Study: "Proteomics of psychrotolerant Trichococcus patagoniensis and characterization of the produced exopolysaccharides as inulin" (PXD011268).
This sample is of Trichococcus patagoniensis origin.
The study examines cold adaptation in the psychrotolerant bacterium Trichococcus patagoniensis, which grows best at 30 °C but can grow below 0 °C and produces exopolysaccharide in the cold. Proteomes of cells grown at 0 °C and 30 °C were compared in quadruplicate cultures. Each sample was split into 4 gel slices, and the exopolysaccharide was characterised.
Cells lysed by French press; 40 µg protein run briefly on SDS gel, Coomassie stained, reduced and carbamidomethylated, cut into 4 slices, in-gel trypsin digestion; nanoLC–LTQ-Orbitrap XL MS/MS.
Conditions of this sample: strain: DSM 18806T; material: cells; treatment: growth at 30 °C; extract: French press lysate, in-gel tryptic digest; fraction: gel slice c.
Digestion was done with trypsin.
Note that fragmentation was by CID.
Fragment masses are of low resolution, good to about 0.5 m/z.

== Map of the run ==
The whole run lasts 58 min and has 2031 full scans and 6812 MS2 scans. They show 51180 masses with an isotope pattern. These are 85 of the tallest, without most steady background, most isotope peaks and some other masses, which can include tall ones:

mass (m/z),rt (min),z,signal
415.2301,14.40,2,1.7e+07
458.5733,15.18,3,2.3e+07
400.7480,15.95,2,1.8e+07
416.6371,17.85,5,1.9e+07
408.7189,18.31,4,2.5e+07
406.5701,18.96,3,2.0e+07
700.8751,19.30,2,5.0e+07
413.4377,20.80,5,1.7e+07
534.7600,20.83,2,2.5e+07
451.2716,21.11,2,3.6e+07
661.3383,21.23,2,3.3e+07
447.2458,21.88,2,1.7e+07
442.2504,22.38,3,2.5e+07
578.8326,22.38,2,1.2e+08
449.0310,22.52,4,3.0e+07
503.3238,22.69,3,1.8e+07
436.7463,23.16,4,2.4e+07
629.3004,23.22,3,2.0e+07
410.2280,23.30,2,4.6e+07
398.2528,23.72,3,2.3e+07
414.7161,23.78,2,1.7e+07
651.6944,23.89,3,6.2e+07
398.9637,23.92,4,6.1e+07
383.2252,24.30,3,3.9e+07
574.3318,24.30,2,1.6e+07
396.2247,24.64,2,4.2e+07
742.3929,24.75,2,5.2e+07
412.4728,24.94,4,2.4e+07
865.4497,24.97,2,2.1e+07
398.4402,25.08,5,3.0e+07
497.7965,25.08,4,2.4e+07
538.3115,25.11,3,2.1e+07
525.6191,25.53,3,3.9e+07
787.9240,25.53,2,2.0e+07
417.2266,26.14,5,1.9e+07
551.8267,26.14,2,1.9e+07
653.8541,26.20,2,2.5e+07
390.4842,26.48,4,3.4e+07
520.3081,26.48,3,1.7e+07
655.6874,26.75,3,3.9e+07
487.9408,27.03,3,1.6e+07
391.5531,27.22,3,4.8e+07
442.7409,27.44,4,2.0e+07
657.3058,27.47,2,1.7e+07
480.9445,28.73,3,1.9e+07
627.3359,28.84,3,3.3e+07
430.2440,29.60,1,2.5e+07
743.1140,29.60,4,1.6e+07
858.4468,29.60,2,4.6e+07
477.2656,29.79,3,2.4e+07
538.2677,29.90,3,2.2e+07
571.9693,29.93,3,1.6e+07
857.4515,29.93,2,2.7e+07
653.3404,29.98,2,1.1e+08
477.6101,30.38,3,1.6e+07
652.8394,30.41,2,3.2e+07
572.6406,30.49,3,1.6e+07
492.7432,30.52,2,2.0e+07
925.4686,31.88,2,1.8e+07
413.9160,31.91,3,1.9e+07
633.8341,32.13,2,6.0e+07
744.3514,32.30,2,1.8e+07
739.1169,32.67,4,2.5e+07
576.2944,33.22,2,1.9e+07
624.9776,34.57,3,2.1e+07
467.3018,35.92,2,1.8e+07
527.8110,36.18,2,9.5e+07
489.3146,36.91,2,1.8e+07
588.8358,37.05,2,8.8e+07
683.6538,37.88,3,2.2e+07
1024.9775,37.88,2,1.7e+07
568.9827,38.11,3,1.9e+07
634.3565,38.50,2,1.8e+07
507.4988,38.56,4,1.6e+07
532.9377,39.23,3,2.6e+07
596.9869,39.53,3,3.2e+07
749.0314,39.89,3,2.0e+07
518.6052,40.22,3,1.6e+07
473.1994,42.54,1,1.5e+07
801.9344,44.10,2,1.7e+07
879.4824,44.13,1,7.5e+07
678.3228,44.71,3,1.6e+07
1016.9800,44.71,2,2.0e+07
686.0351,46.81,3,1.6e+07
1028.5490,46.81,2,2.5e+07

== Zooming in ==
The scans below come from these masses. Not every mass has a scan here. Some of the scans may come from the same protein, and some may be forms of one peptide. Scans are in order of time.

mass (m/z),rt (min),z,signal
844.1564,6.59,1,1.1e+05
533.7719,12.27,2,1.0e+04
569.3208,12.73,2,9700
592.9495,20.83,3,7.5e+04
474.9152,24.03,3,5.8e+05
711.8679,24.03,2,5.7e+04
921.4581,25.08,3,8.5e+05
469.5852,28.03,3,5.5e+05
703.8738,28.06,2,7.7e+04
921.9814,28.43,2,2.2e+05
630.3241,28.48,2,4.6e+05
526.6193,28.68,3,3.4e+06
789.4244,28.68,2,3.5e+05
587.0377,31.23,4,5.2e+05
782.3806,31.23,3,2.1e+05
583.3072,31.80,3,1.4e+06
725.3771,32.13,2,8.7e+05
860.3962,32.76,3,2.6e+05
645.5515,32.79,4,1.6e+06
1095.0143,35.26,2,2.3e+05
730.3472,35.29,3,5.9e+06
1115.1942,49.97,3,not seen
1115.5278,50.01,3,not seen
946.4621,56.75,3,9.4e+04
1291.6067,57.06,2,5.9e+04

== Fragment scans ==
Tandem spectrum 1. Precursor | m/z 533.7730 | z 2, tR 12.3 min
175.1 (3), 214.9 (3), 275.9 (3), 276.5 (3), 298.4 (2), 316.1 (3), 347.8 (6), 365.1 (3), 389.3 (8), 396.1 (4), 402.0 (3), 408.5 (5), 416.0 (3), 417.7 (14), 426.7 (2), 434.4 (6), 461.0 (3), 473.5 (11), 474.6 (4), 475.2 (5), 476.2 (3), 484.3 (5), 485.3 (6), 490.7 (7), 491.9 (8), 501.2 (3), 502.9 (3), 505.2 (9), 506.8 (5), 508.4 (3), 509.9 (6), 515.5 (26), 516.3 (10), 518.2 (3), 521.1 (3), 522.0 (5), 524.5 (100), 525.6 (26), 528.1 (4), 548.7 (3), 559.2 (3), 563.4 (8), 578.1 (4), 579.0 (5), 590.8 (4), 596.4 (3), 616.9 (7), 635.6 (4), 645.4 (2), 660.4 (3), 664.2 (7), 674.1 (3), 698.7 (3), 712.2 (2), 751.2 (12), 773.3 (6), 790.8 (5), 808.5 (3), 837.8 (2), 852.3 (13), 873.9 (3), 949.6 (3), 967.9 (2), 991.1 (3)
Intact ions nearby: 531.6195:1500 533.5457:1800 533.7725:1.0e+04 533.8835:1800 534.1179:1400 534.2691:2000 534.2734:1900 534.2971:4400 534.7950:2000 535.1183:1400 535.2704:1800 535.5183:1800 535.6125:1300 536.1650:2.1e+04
Best match: VDTSTSSITR (prob. 0.99)
Protein: RpiR family transcriptional regulator (C8U37_12144, A0A2T5ICS1)
Fragment assignments: 214.9 = b2, 316.1 = b3, 417.7 = y8-H2O^2, 524.5 = precursor-H2O^2, 664.2 = y6, 751.2 = y7, 773.3 = b8-H2O, 852.3 = y8

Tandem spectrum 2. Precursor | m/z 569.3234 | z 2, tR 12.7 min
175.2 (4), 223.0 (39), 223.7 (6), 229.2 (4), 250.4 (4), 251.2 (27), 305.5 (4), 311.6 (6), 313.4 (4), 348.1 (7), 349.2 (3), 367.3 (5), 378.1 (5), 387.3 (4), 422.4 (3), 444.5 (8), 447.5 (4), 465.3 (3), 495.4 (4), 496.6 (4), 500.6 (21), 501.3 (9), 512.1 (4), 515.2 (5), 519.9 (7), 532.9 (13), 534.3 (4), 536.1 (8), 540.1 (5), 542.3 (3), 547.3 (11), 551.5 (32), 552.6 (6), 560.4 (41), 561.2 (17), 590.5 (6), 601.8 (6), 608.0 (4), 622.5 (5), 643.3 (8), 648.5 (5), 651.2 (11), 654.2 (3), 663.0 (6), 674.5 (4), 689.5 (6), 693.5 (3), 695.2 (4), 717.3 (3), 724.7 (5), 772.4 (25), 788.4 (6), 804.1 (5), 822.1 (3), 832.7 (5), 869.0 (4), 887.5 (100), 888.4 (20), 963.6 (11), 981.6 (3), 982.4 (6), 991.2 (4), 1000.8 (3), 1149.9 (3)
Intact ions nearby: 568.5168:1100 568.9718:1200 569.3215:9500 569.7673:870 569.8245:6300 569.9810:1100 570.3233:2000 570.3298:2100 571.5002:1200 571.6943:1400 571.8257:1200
Best match: HIDEQKVLR (prob. 0.99)
Protein: Bifunctional protein FolD (folD, A0A2T5IKH1)
Fragment assignments: 175.2 = y1, 251.2 = b2, 387.3 = y3, 501.3 = y8^2, 560.4 = precursor-H2O^2, 561.2 = precursor-NH3^2, 643.3 = y5, 772.4 = y6, 887.5 = y7, 888.4 = y7 M+1, 963.6 = b8

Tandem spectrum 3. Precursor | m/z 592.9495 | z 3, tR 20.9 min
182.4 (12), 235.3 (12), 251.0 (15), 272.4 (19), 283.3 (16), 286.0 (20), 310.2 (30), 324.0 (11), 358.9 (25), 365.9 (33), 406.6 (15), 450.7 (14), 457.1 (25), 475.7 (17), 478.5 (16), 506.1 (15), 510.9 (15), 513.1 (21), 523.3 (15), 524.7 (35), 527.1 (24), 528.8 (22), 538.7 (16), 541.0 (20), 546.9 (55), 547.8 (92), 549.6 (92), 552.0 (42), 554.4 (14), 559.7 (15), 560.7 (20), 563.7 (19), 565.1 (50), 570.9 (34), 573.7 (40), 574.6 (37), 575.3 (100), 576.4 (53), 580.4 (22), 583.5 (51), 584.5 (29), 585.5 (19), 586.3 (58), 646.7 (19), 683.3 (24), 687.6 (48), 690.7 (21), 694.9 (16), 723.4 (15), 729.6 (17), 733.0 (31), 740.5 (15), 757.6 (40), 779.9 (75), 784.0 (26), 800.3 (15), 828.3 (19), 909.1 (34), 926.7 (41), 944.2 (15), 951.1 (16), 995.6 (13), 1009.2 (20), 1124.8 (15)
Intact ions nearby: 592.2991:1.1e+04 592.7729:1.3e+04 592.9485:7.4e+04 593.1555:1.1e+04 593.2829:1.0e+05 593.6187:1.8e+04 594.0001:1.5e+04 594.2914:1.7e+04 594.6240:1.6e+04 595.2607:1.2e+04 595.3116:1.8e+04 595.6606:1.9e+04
Best match: no reliable match

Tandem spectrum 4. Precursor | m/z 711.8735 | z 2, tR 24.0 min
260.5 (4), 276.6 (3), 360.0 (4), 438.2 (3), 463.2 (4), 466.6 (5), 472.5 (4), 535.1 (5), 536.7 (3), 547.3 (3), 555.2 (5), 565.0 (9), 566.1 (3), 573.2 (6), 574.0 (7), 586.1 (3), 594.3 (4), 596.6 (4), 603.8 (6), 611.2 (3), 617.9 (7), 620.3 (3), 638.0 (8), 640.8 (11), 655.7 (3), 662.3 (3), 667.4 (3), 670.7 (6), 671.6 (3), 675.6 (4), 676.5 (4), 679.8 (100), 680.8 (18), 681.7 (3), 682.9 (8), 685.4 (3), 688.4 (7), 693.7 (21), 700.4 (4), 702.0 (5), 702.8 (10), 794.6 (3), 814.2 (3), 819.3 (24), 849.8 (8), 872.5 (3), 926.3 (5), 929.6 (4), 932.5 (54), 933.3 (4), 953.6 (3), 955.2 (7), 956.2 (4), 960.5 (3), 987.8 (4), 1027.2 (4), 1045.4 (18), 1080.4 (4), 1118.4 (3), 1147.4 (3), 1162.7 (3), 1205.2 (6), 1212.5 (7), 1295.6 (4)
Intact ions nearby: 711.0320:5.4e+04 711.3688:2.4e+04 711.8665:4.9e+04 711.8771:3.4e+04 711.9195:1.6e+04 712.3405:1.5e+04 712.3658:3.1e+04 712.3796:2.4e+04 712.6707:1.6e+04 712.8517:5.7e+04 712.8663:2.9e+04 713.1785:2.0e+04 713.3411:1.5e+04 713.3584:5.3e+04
Best match: M[Oxidation]ETIIMDGKGLAK (prob. 0.99)
Protein: Bifunctional protein FolD (folD, A0A2T5IKH1)
Fragment assignments: 360.0 = b3-H2O, 463.2 = a4, 565.0 = y11-H2O^2, 573.2 = y6, 586.1 = b5-H2O, 638.0 = y12^2, 688.4 = y7, 702.8 = precursor-H2O^2, 819.3 = y8, 932.5 = y9, 1045.4 = y10

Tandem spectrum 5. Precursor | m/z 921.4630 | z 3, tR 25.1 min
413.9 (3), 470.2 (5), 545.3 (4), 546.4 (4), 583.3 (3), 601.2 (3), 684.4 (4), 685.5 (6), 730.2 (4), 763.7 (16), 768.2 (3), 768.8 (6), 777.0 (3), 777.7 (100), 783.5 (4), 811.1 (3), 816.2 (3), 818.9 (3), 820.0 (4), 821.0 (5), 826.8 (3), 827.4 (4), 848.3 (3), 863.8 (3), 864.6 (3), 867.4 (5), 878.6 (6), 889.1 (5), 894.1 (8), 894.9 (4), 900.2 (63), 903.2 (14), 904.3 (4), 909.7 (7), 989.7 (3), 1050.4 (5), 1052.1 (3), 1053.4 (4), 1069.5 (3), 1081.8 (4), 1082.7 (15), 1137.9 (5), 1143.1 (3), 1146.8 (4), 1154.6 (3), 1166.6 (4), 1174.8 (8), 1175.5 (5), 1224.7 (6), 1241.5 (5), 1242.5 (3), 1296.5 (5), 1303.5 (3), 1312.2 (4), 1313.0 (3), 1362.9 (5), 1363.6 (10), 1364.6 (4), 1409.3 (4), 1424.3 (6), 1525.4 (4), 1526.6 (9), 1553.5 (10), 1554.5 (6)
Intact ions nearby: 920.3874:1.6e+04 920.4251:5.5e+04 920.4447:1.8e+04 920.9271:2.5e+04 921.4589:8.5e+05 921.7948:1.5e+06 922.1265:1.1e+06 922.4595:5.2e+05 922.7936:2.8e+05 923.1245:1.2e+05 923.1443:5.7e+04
Best match: SNIVGKPMSIM[Dioxidation]LM[Oxidation]NENATVTIAHSR (prob. 0.70); else SNIVGKPM[Dioxidation]SIMLM[Oxidation]NENATVTIAHSR (prob. 0.15)
Localization is not certain.
Protein: Bifunctional protein FolD (folD, A0A2T5IKH1)
Fragment assignments (best match): 470.2 = y4, 583.3 = y5, 684.4 = y6, 777.7 = y21-H2O^3 or y14-H2O^2, 783.5 = y7, 827.4 = b8, 1069.5 = y10, 1082.7 = y19^2, 1174.8 = y21^2, 1224.7 = y22^2

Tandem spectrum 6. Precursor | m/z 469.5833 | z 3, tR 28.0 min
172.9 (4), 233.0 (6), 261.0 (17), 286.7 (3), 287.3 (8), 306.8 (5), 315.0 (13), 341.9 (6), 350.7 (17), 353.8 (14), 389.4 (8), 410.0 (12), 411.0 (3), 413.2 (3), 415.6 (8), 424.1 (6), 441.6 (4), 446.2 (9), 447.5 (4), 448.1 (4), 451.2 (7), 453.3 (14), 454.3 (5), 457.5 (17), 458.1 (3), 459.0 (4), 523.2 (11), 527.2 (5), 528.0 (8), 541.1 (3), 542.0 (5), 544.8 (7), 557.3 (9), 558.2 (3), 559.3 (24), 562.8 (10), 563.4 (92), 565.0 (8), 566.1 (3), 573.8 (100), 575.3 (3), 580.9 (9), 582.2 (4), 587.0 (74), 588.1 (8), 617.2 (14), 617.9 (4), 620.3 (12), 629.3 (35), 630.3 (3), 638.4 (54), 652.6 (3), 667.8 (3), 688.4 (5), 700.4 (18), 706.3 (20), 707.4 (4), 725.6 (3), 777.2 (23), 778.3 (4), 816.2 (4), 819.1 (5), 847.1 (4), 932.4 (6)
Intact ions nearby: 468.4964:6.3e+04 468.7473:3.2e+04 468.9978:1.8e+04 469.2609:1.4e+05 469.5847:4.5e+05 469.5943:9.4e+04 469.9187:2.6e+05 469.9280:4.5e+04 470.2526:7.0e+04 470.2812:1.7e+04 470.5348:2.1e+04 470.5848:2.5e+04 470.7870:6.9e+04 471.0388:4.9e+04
Best match: METIIMDGKGLAK (prob. 0.95)
Protein: Bifunctional protein FolD (folD, A0A2T5IKH1)
Fragment assignments: 261.0 = b2, 287.3 = y6^2, 410.0 = y8^2, 446.2 = b8^2, 523.2 = y10^2, 573.8 = y11^2, 629.3 = y12-H2O^2, 638.4 = y12^2, 688.4 = y7

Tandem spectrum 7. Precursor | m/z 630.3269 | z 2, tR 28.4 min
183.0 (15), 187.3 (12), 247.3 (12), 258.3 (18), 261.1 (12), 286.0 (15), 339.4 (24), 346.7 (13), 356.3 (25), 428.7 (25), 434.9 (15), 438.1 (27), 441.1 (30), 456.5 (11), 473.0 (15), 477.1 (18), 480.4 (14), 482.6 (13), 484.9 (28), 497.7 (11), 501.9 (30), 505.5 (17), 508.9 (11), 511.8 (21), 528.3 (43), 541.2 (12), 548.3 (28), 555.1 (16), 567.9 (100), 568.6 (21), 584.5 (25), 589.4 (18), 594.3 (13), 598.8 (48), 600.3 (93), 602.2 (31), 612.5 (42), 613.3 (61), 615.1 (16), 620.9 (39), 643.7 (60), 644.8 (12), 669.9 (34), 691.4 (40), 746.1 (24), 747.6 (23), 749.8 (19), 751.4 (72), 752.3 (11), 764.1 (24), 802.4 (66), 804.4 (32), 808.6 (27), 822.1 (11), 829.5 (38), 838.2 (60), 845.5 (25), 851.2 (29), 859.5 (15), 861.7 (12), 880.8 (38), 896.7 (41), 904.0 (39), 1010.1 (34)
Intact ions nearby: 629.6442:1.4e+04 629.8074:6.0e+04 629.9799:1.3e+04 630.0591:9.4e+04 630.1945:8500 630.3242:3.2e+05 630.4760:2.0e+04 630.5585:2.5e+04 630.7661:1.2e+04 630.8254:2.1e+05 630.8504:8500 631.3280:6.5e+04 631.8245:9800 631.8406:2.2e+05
Best match: EGAVVIDVGMNR (prob. 0.90)
Protein: Bifunctional protein FolD (folD, A0A2T5IKH1)
Fragment assignments: 187.3 = b2, 258.3 = b3, 456.5 = b5, 477.1 = y4, 501.9 = y9^2, 691.4 = y6, 804.4 = y7

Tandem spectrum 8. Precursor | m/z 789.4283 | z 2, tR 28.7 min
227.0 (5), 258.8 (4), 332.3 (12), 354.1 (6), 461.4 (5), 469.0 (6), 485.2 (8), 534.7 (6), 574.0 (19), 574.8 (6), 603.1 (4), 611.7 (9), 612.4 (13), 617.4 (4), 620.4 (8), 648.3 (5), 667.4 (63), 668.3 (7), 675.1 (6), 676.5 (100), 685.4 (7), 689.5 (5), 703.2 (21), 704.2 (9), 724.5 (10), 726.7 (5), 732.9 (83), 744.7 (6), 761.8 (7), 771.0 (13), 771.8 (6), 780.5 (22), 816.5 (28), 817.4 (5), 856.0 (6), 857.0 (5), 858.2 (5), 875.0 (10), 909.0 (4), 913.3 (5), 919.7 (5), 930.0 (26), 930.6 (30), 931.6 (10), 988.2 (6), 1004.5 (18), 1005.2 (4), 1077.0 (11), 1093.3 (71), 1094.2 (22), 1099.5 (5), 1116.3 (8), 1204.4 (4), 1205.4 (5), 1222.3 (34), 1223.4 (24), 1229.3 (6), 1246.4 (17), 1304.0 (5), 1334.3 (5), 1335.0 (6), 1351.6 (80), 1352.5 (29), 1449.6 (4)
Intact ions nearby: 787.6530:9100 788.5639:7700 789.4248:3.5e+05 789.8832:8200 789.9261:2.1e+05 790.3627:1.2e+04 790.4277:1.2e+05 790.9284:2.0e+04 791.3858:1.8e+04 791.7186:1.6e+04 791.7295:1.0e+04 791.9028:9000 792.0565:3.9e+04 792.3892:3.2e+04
Best match: ILEEYNIELEGKK (prob. 0.99)
Protein: Bifunctional protein FolD (folD, A0A2T5IKH1)
Fragment assignments: 227.0 = b2, 332.3 = y3, 485.2 = b4, 574.0 = y5, 611.7 = y10^2, 648.3 = b5, 667.4 = y11-H2O^2, 676.5 = y11^2, 703.2 = y6, 704.2 = y6 M+1, 732.9 = y12^2, 780.5 = precursor-H2O^2, 816.5 = y7, 817.4 = y7 M+1, 858.2 = b7-NH3, 875.0 = b7, 913.3 = y8-NH3, 930.6 = y8, 931.6 = y8 M+1, 1004.5 = b8, 1093.3 = y9, 1094.2 = y9 M+1, 1204.4 = y10-H2O, 1205.4 = y10-NH3, 1222.3 = y10, 1223.4 = y10 M+1, 1229.3 = b10-NH3, 1246.4 = b10, 1351.6 = y11, 1352.5 = y11 M+1

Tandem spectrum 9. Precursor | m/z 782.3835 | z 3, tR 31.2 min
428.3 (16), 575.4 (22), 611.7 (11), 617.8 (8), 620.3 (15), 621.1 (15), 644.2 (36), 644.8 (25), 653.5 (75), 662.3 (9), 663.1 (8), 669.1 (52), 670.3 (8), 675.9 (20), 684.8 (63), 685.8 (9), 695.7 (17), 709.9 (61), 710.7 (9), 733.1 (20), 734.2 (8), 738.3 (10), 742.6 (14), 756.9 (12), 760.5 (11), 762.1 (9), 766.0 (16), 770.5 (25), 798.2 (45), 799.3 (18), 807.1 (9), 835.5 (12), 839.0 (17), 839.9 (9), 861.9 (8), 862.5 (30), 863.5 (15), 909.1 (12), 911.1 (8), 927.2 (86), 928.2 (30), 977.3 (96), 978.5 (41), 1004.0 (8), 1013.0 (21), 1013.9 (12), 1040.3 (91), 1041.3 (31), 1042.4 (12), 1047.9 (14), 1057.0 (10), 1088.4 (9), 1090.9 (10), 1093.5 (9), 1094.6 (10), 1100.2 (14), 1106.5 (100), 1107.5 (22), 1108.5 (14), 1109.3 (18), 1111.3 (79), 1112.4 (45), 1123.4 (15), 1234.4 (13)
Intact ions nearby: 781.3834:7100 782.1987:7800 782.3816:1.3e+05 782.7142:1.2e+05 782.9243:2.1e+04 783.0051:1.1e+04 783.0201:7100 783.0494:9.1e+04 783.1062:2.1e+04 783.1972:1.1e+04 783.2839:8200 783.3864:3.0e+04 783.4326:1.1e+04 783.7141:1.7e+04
Best match: RTGIFSAEDEKALEEGSGFSSK (prob. 0.99)
Protein: AGZA family xanthine/uracil permease-like MFS transporter (C8U37_10565, A0A2T5IMZ1)
Fragment assignments: 575.4 = b5, 617.8 = b11^2, 620.3 = y12^2, 644.2 = b6-H2O or b12-H2O^2, 653.5 = b12^2, 662.3 = b6, 669.1 = y7, 684.8 = y13^2, 709.9 = b13^2, 742.6 = y14^2, 798.2 = y8, 799.3 = y8 M+1, 807.1 = y15^2, 839.0 = b15^2, 862.5 = b8, 863.5 = b8 M+1, 911.1 = b17^2, 927.2 = y9, 928.2 = y9 M+1, 977.3 = b9, 978.5 = b9 M+1, 1013.0 = b19^2, 1040.3 = y10, 1041.3 = y10 M+1, 1088.4 = b10-H2O, 1100.2 = b21^2, 1106.5 = b10, 1107.5 = b10 M+1, 1111.3 = y11, 1112.4 = y11 M+1, 1234.4 = b11

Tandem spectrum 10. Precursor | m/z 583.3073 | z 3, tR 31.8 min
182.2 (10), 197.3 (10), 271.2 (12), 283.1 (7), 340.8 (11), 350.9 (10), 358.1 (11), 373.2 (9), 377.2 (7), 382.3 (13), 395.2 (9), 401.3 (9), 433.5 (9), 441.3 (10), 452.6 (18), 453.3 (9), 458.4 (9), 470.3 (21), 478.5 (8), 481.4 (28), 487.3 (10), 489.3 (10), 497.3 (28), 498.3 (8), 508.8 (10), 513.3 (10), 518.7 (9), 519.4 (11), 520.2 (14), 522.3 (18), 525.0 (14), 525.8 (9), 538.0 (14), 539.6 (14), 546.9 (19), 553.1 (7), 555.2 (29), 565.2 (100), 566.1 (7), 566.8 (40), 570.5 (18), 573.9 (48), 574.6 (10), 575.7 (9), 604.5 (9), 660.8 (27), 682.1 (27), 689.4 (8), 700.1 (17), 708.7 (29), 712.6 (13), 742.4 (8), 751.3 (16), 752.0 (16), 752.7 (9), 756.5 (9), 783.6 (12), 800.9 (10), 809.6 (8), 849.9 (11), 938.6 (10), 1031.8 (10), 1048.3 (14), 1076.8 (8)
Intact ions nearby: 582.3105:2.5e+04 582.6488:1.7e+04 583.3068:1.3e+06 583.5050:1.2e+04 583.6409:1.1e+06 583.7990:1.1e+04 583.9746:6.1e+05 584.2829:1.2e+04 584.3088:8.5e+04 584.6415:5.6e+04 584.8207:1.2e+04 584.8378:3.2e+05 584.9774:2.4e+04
Best match: no reliable match

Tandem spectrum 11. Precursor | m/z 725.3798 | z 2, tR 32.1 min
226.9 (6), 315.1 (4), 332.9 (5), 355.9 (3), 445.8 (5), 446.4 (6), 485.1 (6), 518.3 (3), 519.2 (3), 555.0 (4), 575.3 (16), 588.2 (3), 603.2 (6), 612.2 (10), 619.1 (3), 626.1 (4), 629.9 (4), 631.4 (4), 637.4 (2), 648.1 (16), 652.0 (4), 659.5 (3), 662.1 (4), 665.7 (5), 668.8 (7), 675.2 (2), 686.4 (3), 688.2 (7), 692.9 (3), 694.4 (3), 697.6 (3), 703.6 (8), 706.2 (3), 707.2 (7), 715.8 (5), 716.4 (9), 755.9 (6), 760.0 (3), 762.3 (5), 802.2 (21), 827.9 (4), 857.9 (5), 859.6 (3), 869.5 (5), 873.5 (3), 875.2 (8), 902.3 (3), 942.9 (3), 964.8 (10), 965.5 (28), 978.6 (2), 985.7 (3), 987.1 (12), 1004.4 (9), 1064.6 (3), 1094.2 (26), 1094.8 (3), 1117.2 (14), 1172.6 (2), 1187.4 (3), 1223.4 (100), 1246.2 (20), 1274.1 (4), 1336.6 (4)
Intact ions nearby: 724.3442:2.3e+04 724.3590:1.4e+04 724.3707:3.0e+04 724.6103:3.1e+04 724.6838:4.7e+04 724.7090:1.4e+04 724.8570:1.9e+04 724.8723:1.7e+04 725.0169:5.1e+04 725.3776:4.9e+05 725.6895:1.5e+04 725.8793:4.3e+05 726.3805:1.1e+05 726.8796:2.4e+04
Against scan 8, the neutral mass is about 128.10 Da lighter. Shared peaks include that scan's b2, b4, b5, b7, b8 and b10. Shifted by that mass: scan 8's y6 to 575.3 (y5 here), y7 to 688.2 (y6 here), y8 to 802.2 (y7 here), y9 to 965.5 (y8 here), y10 to 1094.2 (y9 here).
Best match: ILEEYNIELEGK (prob. 0.99)
Protein: Bifunctional protein FolD (folD, A0A2T5IKH1)
Fragment assignments: 226.9 = b2, 315.1 = y3-H2O, 332.9 = y3, 355.9 = b3, 485.1 = b4, 575.3 = y5, 612.2 = y10^2, 648.1 = b5, 668.8 = y11^2, 688.2 = y6, 716.4 = precursor-H2O^2, 762.3 = b6, 802.2 = y7, 875.2 = b7, 965.5 = y8, 987.1 = b8-NH3, 1004.4 = b8, 1094.2 = y9, 1117.2 = b9, 1223.4 = y10, 1246.2 = b10, 1336.6 = y11

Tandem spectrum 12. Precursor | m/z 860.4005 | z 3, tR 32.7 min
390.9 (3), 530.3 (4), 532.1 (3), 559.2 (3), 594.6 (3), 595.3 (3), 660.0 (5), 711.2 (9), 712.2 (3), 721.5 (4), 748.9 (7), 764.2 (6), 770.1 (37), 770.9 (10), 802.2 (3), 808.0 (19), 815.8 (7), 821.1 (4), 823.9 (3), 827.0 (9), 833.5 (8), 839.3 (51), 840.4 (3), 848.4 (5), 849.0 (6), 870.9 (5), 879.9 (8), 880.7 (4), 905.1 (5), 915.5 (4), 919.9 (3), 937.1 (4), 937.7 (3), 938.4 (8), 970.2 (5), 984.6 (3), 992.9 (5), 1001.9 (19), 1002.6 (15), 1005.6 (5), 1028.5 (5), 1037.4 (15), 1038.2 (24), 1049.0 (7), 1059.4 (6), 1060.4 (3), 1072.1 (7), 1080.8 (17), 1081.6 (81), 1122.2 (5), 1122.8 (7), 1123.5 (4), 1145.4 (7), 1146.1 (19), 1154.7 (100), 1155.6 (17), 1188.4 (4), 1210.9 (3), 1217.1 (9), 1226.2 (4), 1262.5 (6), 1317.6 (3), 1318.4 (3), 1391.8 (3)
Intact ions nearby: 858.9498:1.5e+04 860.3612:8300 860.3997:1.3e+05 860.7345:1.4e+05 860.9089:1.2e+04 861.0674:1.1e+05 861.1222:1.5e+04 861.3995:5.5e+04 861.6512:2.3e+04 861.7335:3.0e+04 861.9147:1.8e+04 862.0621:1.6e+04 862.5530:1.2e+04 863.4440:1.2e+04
Best match: TGIFSAEDEKALEEGSGFSSKM[Oxidation]DK (prob. 0.99)
Protein: AGZA family xanthine/uracil permease-like MFS transporter (C8U37_10565, A0A2T5IMZ1)
Fragment assignments: 559.2 = b6-H2O, 711.2 = y6, 712.2 = y6 M+1, 770.1 = y21^3, 808.0 = y22^3, 827.0 = y23^3, 879.9 = y16^2, 915.5 = y8, 937.7 = y17^2, 1001.9 = y18^2, 1037.4 = y19^2, 1059.4 = y10, 1080.8 = y20^2, 1154.7 = y21^2, 1188.4 = y11, 1217.1 = b23^2, 1262.5 = b12, 1317.6 = y12, 1318.4 = y12 M+1, 1391.8 = b13

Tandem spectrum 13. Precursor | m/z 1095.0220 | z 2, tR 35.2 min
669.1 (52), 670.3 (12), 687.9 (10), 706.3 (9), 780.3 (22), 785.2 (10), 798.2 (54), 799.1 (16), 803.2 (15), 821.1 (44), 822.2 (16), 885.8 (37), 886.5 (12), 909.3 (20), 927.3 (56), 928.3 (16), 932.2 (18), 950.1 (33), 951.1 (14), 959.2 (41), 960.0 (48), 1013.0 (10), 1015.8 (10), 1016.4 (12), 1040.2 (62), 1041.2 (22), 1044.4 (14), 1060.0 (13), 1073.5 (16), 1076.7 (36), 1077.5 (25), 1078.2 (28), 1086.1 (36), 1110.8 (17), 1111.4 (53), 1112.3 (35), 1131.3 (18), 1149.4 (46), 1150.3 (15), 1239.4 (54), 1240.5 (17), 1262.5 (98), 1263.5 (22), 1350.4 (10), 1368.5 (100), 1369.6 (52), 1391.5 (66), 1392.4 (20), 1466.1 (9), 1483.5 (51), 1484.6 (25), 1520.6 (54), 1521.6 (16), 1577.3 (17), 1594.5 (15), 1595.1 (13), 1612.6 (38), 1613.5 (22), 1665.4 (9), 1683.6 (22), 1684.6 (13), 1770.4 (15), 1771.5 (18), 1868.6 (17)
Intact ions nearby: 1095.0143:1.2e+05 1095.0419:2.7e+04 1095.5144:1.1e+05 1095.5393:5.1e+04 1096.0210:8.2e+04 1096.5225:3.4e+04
Against scan 9, the neutral mass is about 156.10 Da lighter. The peaks in common include scan 9's y7, y8, y9, y10 and y11. Shifted by that mass: scan 9's b8 to 706.3 (b7 here), b9 to 821.1 (b8 here).
Best match: TGIFSAEDEKALEEGSGFSSK (prob. 0.99)
Protein: AGZA family xanthine/uracil permease-like MFS transporter (C8U37_10565, A0A2T5IMZ1)
Fragment assignments: 669.1 = y7, 670.3 = y7 M+1, 706.3 = b7, 798.2 = y8, 799.1 = y8 M+1, 803.2 = b8-H2O, 821.1 = b8, 822.2 = b8 M+1, 885.8 = y17^2, 909.3 = y9-H2O, 927.3 = y9, 928.3 = y9 M+1, 932.2 = b9-H2O, 959.2 = y18^2, 1015.8 = y19^2, 1040.2 = y10, 1041.2 = y10 M+1, 1044.4 = y20^2, 1086.1 = precursor-H2O^2, 1111.4 = y11, 1112.3 = y11 M+1, 1149.4 = b11, 1150.3 = b11 M+1, 1239.4 = y12, 1240.5 = y12 M+1, 1262.5 = b12, 1263.5 = b12 M+1, 1368.5 = y13, 1369.6 = y13 M+1, 1391.5 = b13, 1392.4 = b13 M+1, 1483.5 = y14, 1484.6 = y14 M+1, 1520.6 = b14, 1521.6 = b14 M+1, 1594.5 = y15-H2O, 1612.6 = y15, 1613.5 = y15 M+1, 1683.6 = y16, 1684.6 = y16 M+1, 1868.6 = b18

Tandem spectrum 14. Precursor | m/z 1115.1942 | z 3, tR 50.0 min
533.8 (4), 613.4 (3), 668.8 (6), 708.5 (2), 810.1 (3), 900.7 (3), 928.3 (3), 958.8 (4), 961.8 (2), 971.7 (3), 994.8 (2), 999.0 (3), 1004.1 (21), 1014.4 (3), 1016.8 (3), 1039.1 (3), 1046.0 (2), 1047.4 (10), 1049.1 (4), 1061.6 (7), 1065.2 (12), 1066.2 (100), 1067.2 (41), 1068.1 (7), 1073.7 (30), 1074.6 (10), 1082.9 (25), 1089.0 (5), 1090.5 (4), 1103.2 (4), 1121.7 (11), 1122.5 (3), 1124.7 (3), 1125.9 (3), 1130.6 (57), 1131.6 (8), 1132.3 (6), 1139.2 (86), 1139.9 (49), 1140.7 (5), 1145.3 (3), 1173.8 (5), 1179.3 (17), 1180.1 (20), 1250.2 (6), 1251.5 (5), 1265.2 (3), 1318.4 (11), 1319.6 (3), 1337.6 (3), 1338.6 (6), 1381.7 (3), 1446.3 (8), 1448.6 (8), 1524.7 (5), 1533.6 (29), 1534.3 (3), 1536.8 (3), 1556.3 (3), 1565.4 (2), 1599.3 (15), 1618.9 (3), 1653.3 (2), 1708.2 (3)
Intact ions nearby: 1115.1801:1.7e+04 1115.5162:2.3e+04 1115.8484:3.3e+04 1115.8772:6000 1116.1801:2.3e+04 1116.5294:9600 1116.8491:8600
Best match: DVDGFHPM[Oxidation]NVGNFFLGNESALPC[Carbamidomethyl]TPYGIMK (prob. 0.90)
Protein: Bifunctional protein FolD (folD, A0A2T5IKH1)
Fragment assignments: 533.8 = b5, 1004.1 = b18^2, 1047.4 = b19^2, 1066.2 = y9, 1067.2 = y9 M+1, 1073.7 = b20-H2O^2, 1082.9 = b20^2, 1130.6 = b21-H2O^2 or b21-NH3^2, 1139.2 = b21^2, 1179.3 = y10, 1318.4 = b24^2, 1446.3 = b13, 1533.6 = b28^2, 1599.3 = b29^2

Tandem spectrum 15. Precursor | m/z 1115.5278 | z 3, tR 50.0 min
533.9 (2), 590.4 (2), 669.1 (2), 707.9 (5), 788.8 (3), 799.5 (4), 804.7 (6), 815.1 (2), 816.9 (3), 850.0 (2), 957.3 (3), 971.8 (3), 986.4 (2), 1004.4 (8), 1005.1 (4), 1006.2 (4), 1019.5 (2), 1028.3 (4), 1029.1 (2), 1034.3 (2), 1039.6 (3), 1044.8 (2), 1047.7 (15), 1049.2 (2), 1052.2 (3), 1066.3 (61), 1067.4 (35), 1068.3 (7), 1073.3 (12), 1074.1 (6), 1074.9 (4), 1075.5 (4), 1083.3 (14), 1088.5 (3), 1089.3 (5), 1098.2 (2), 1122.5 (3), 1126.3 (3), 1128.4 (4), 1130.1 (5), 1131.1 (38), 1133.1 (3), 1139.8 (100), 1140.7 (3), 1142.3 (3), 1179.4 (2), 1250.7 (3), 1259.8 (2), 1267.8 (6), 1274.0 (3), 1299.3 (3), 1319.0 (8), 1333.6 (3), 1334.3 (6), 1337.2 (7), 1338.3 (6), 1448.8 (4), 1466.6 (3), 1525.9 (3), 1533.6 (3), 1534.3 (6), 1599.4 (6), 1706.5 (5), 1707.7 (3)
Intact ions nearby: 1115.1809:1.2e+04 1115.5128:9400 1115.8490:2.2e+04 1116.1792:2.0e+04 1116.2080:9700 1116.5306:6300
Best match: DVDGFHPM[Oxidation]NVGNFFLGNESALPC[Carbamidomethyl]TPYGIMK via the M+1 peak (prob. 0.50); else DVDGFHPM[Oxidation]NVGN[Deamidated]FFLGNESALPC[Carbamidomethyl]TPYGIMK (prob. 0.25); else DVDGFHPM[Oxidation]NVGNFFLGN[Deamidated]ESALPC[Carbamidomethyl]TPYGIMK (prob. 0.20)
The 1 Da shift has two readings: isotope or deamidation.
Protein: Bifunctional protein FolD (folD, A0A2T5IKH1)
Fragment assignments (best match): 533.9 = b5, 1004.4 = b18^2, 1047.7 = b19^2, 1049.2 = y9-NH3, 1066.3 = y9, 1067.4 = y9 M+1, 1083.3 = b20^2, 1131.1 = b21-NH3^2, 1139.8 = b21^2, 1267.8 = b23^2, 1299.3 = b12, 1319.0 = b24^2, 1466.6 = y13, 1533.6 = b28^2, 1706.5 = b15, 1707.7 = b15 M+1

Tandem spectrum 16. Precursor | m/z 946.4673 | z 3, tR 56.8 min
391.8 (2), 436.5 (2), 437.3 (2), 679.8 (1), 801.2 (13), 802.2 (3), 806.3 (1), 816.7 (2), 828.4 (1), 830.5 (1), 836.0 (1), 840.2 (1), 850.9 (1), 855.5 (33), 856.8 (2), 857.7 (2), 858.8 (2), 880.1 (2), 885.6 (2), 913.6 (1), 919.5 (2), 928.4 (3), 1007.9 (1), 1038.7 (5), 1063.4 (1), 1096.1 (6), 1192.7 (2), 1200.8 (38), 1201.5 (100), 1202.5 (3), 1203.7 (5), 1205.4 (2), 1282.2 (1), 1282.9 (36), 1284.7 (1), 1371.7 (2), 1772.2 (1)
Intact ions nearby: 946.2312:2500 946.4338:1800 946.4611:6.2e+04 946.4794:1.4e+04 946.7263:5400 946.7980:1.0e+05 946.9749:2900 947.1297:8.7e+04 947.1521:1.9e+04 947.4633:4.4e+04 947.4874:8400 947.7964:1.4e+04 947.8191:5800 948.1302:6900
Best match: SWYPIDSIDEEILSSIDEDEVKVR (prob. 0.60)
Protein: Probable DNA-directed RNA polymerase subunit delta (rpoE, A0A2T5IF74), if the peptide is right
Fragment assignments: 801.2 = y21^3, 855.5 = y22^3, 1038.7 = y18^2, 1201.5 = y21^2, 1282.9 = y22^2 or b22^2

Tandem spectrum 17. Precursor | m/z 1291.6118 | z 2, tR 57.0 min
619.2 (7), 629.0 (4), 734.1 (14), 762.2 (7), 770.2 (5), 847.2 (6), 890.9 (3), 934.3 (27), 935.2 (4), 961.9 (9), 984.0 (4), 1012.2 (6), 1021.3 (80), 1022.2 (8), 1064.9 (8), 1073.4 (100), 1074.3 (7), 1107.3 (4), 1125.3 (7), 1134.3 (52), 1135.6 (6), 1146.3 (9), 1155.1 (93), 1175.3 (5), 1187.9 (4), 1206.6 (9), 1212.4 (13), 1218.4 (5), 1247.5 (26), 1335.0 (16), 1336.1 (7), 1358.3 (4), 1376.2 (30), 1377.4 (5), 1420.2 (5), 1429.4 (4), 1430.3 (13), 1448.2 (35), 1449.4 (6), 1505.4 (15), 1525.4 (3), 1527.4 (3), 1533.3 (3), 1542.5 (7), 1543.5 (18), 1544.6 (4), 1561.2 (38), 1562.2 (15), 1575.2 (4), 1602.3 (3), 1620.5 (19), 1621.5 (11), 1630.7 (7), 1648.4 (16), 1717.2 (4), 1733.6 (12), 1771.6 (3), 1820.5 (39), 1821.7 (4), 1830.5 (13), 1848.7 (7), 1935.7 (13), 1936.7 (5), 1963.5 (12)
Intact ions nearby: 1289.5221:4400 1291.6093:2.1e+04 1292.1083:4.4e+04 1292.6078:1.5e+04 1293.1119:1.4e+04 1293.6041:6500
Best match: SWYPIDSIDEEILSSIDEDEVK (prob. 0.99)
Protein: Probable DNA-directed RNA polymerase subunit delta (rpoE, A0A2T5IF74)
Fragment assignments: 629.0 = b5-H2O, 734.1 = y6, 762.2 = b6, 847.2 = y7, 934.3 = y8 or a8, 1021.3 = y9, 1022.2 = y9 M+1, 1073.4 = y19^2, 1134.3 = y10, 1155.1 = y20^2, 1206.6 = b10, 1247.5 = y11, 1376.2 = y12, 1377.4 = y12 M+1, 1430.3 = b12-H2O, 1448.2 = b12, 1449.4 = b12 M+1, 1505.4 = y13, 1543.5 = b13-H2O, 1544.6 = b13-H2O M+1, 1620.5 = y14, 1621.5 = y14 M+1, 1648.4 = b14, 1733.6 = y15, 1820.5 = y16, 1821.7 = y16 M+1, 1830.5 = b16-H2O, 1848.7 = b16, 1935.7 = y17, 1936.7 = y17 M+1, 1963.5 = b17

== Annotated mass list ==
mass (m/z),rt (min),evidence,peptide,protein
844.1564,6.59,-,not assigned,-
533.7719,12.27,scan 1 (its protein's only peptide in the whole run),VDTSTSSITR,RpiR family transcriptional regulator (A0A2T5ICS1) (rests on one peptide)
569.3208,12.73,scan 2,HIDEQKVLR,folD
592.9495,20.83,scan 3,not assigned,-
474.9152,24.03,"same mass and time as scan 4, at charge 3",M[Oxidation]ETIIMDGKGLAK,folD
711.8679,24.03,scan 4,M[Oxidation]ETIIMDGKGLAK,folD
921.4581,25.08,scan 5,SNIVGKPMSIM[Dioxidation]LM[Oxidation]NENATVTIAHSR (site uncertain),folD
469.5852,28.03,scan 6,METIIMDGKGLAK,folD
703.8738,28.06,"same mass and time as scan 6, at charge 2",METIIMDGKGLAK,folD
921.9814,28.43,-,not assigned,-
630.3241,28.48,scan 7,EGAVVIDVGMNR,folD
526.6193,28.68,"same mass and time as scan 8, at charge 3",ILEEYNIELEGKK,folD
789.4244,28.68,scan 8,ILEEYNIELEGKK,folD
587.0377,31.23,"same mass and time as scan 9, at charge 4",RTGIFSAEDEKALEEGSGFSSK,AGZA family xanthine/uracil permease-like MFS transporter (A0A2T5IMZ1)
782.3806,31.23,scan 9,RTGIFSAEDEKALEEGSGFSSK,AGZA family xanthine/uracil permease-like MFS transporter (A0A2T5IMZ1)
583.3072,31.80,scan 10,not assigned,-
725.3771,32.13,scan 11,ILEEYNIELEGK,folD
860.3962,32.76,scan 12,TGIFSAEDEKALEEGSGFSSKM[Oxidation]DK,AGZA family xanthine/uracil permease-like MFS transporter (A0A2T5IMZ1)
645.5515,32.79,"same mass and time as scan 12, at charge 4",TGIFSAEDEKALEEGSGFSSKM[Oxidation]DK,AGZA family xanthine/uracil permease-like MFS transporter (A0A2T5IMZ1)
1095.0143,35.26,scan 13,TGIFSAEDEKALEEGSGFSSK,AGZA family xanthine/uracil permease-like MFS transporter (A0A2T5IMZ1)
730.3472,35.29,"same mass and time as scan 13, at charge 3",TGIFSAEDEKALEEGSGFSSK,AGZA family xanthine/uracil permease-like MFS transporter (A0A2T5IMZ1)
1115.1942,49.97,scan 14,DVDGFHPM[Oxidation]NVGNFFLGNESALPC[Carbamidomethyl]TPYGIMK,folD
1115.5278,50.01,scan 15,DVDGFHPM[Oxidation]NVGNFFLGNESALPC[Carbamidomethyl]TPYGIMK via the M+1 peak (uncertain),folD
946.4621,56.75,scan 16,SWYPIDSIDEEILSSIDEDEVKVR (uncertain),"rpoE, if the peptide is right"
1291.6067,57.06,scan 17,SWYPIDSIDEEILSSIDEDEVK,rpoE

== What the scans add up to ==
- Scans 2, 4, 5, 6, 7, 8, 11, 14 and 15: 7 peptides of Bifunctional protein FolD (folD, A0A2T5IKH1). These scans cover residues 1-13, 103-111, 118-160, 167-191 and 222-233 of its 279 residues.
- Scans 9, 12 and 13: 3 peptides of AGZA family xanthine/uracil permease-like MFS transporter (C8U37_10565, A0A2T5IMZ1). These scans cover residues 311-335 of its 487 residues.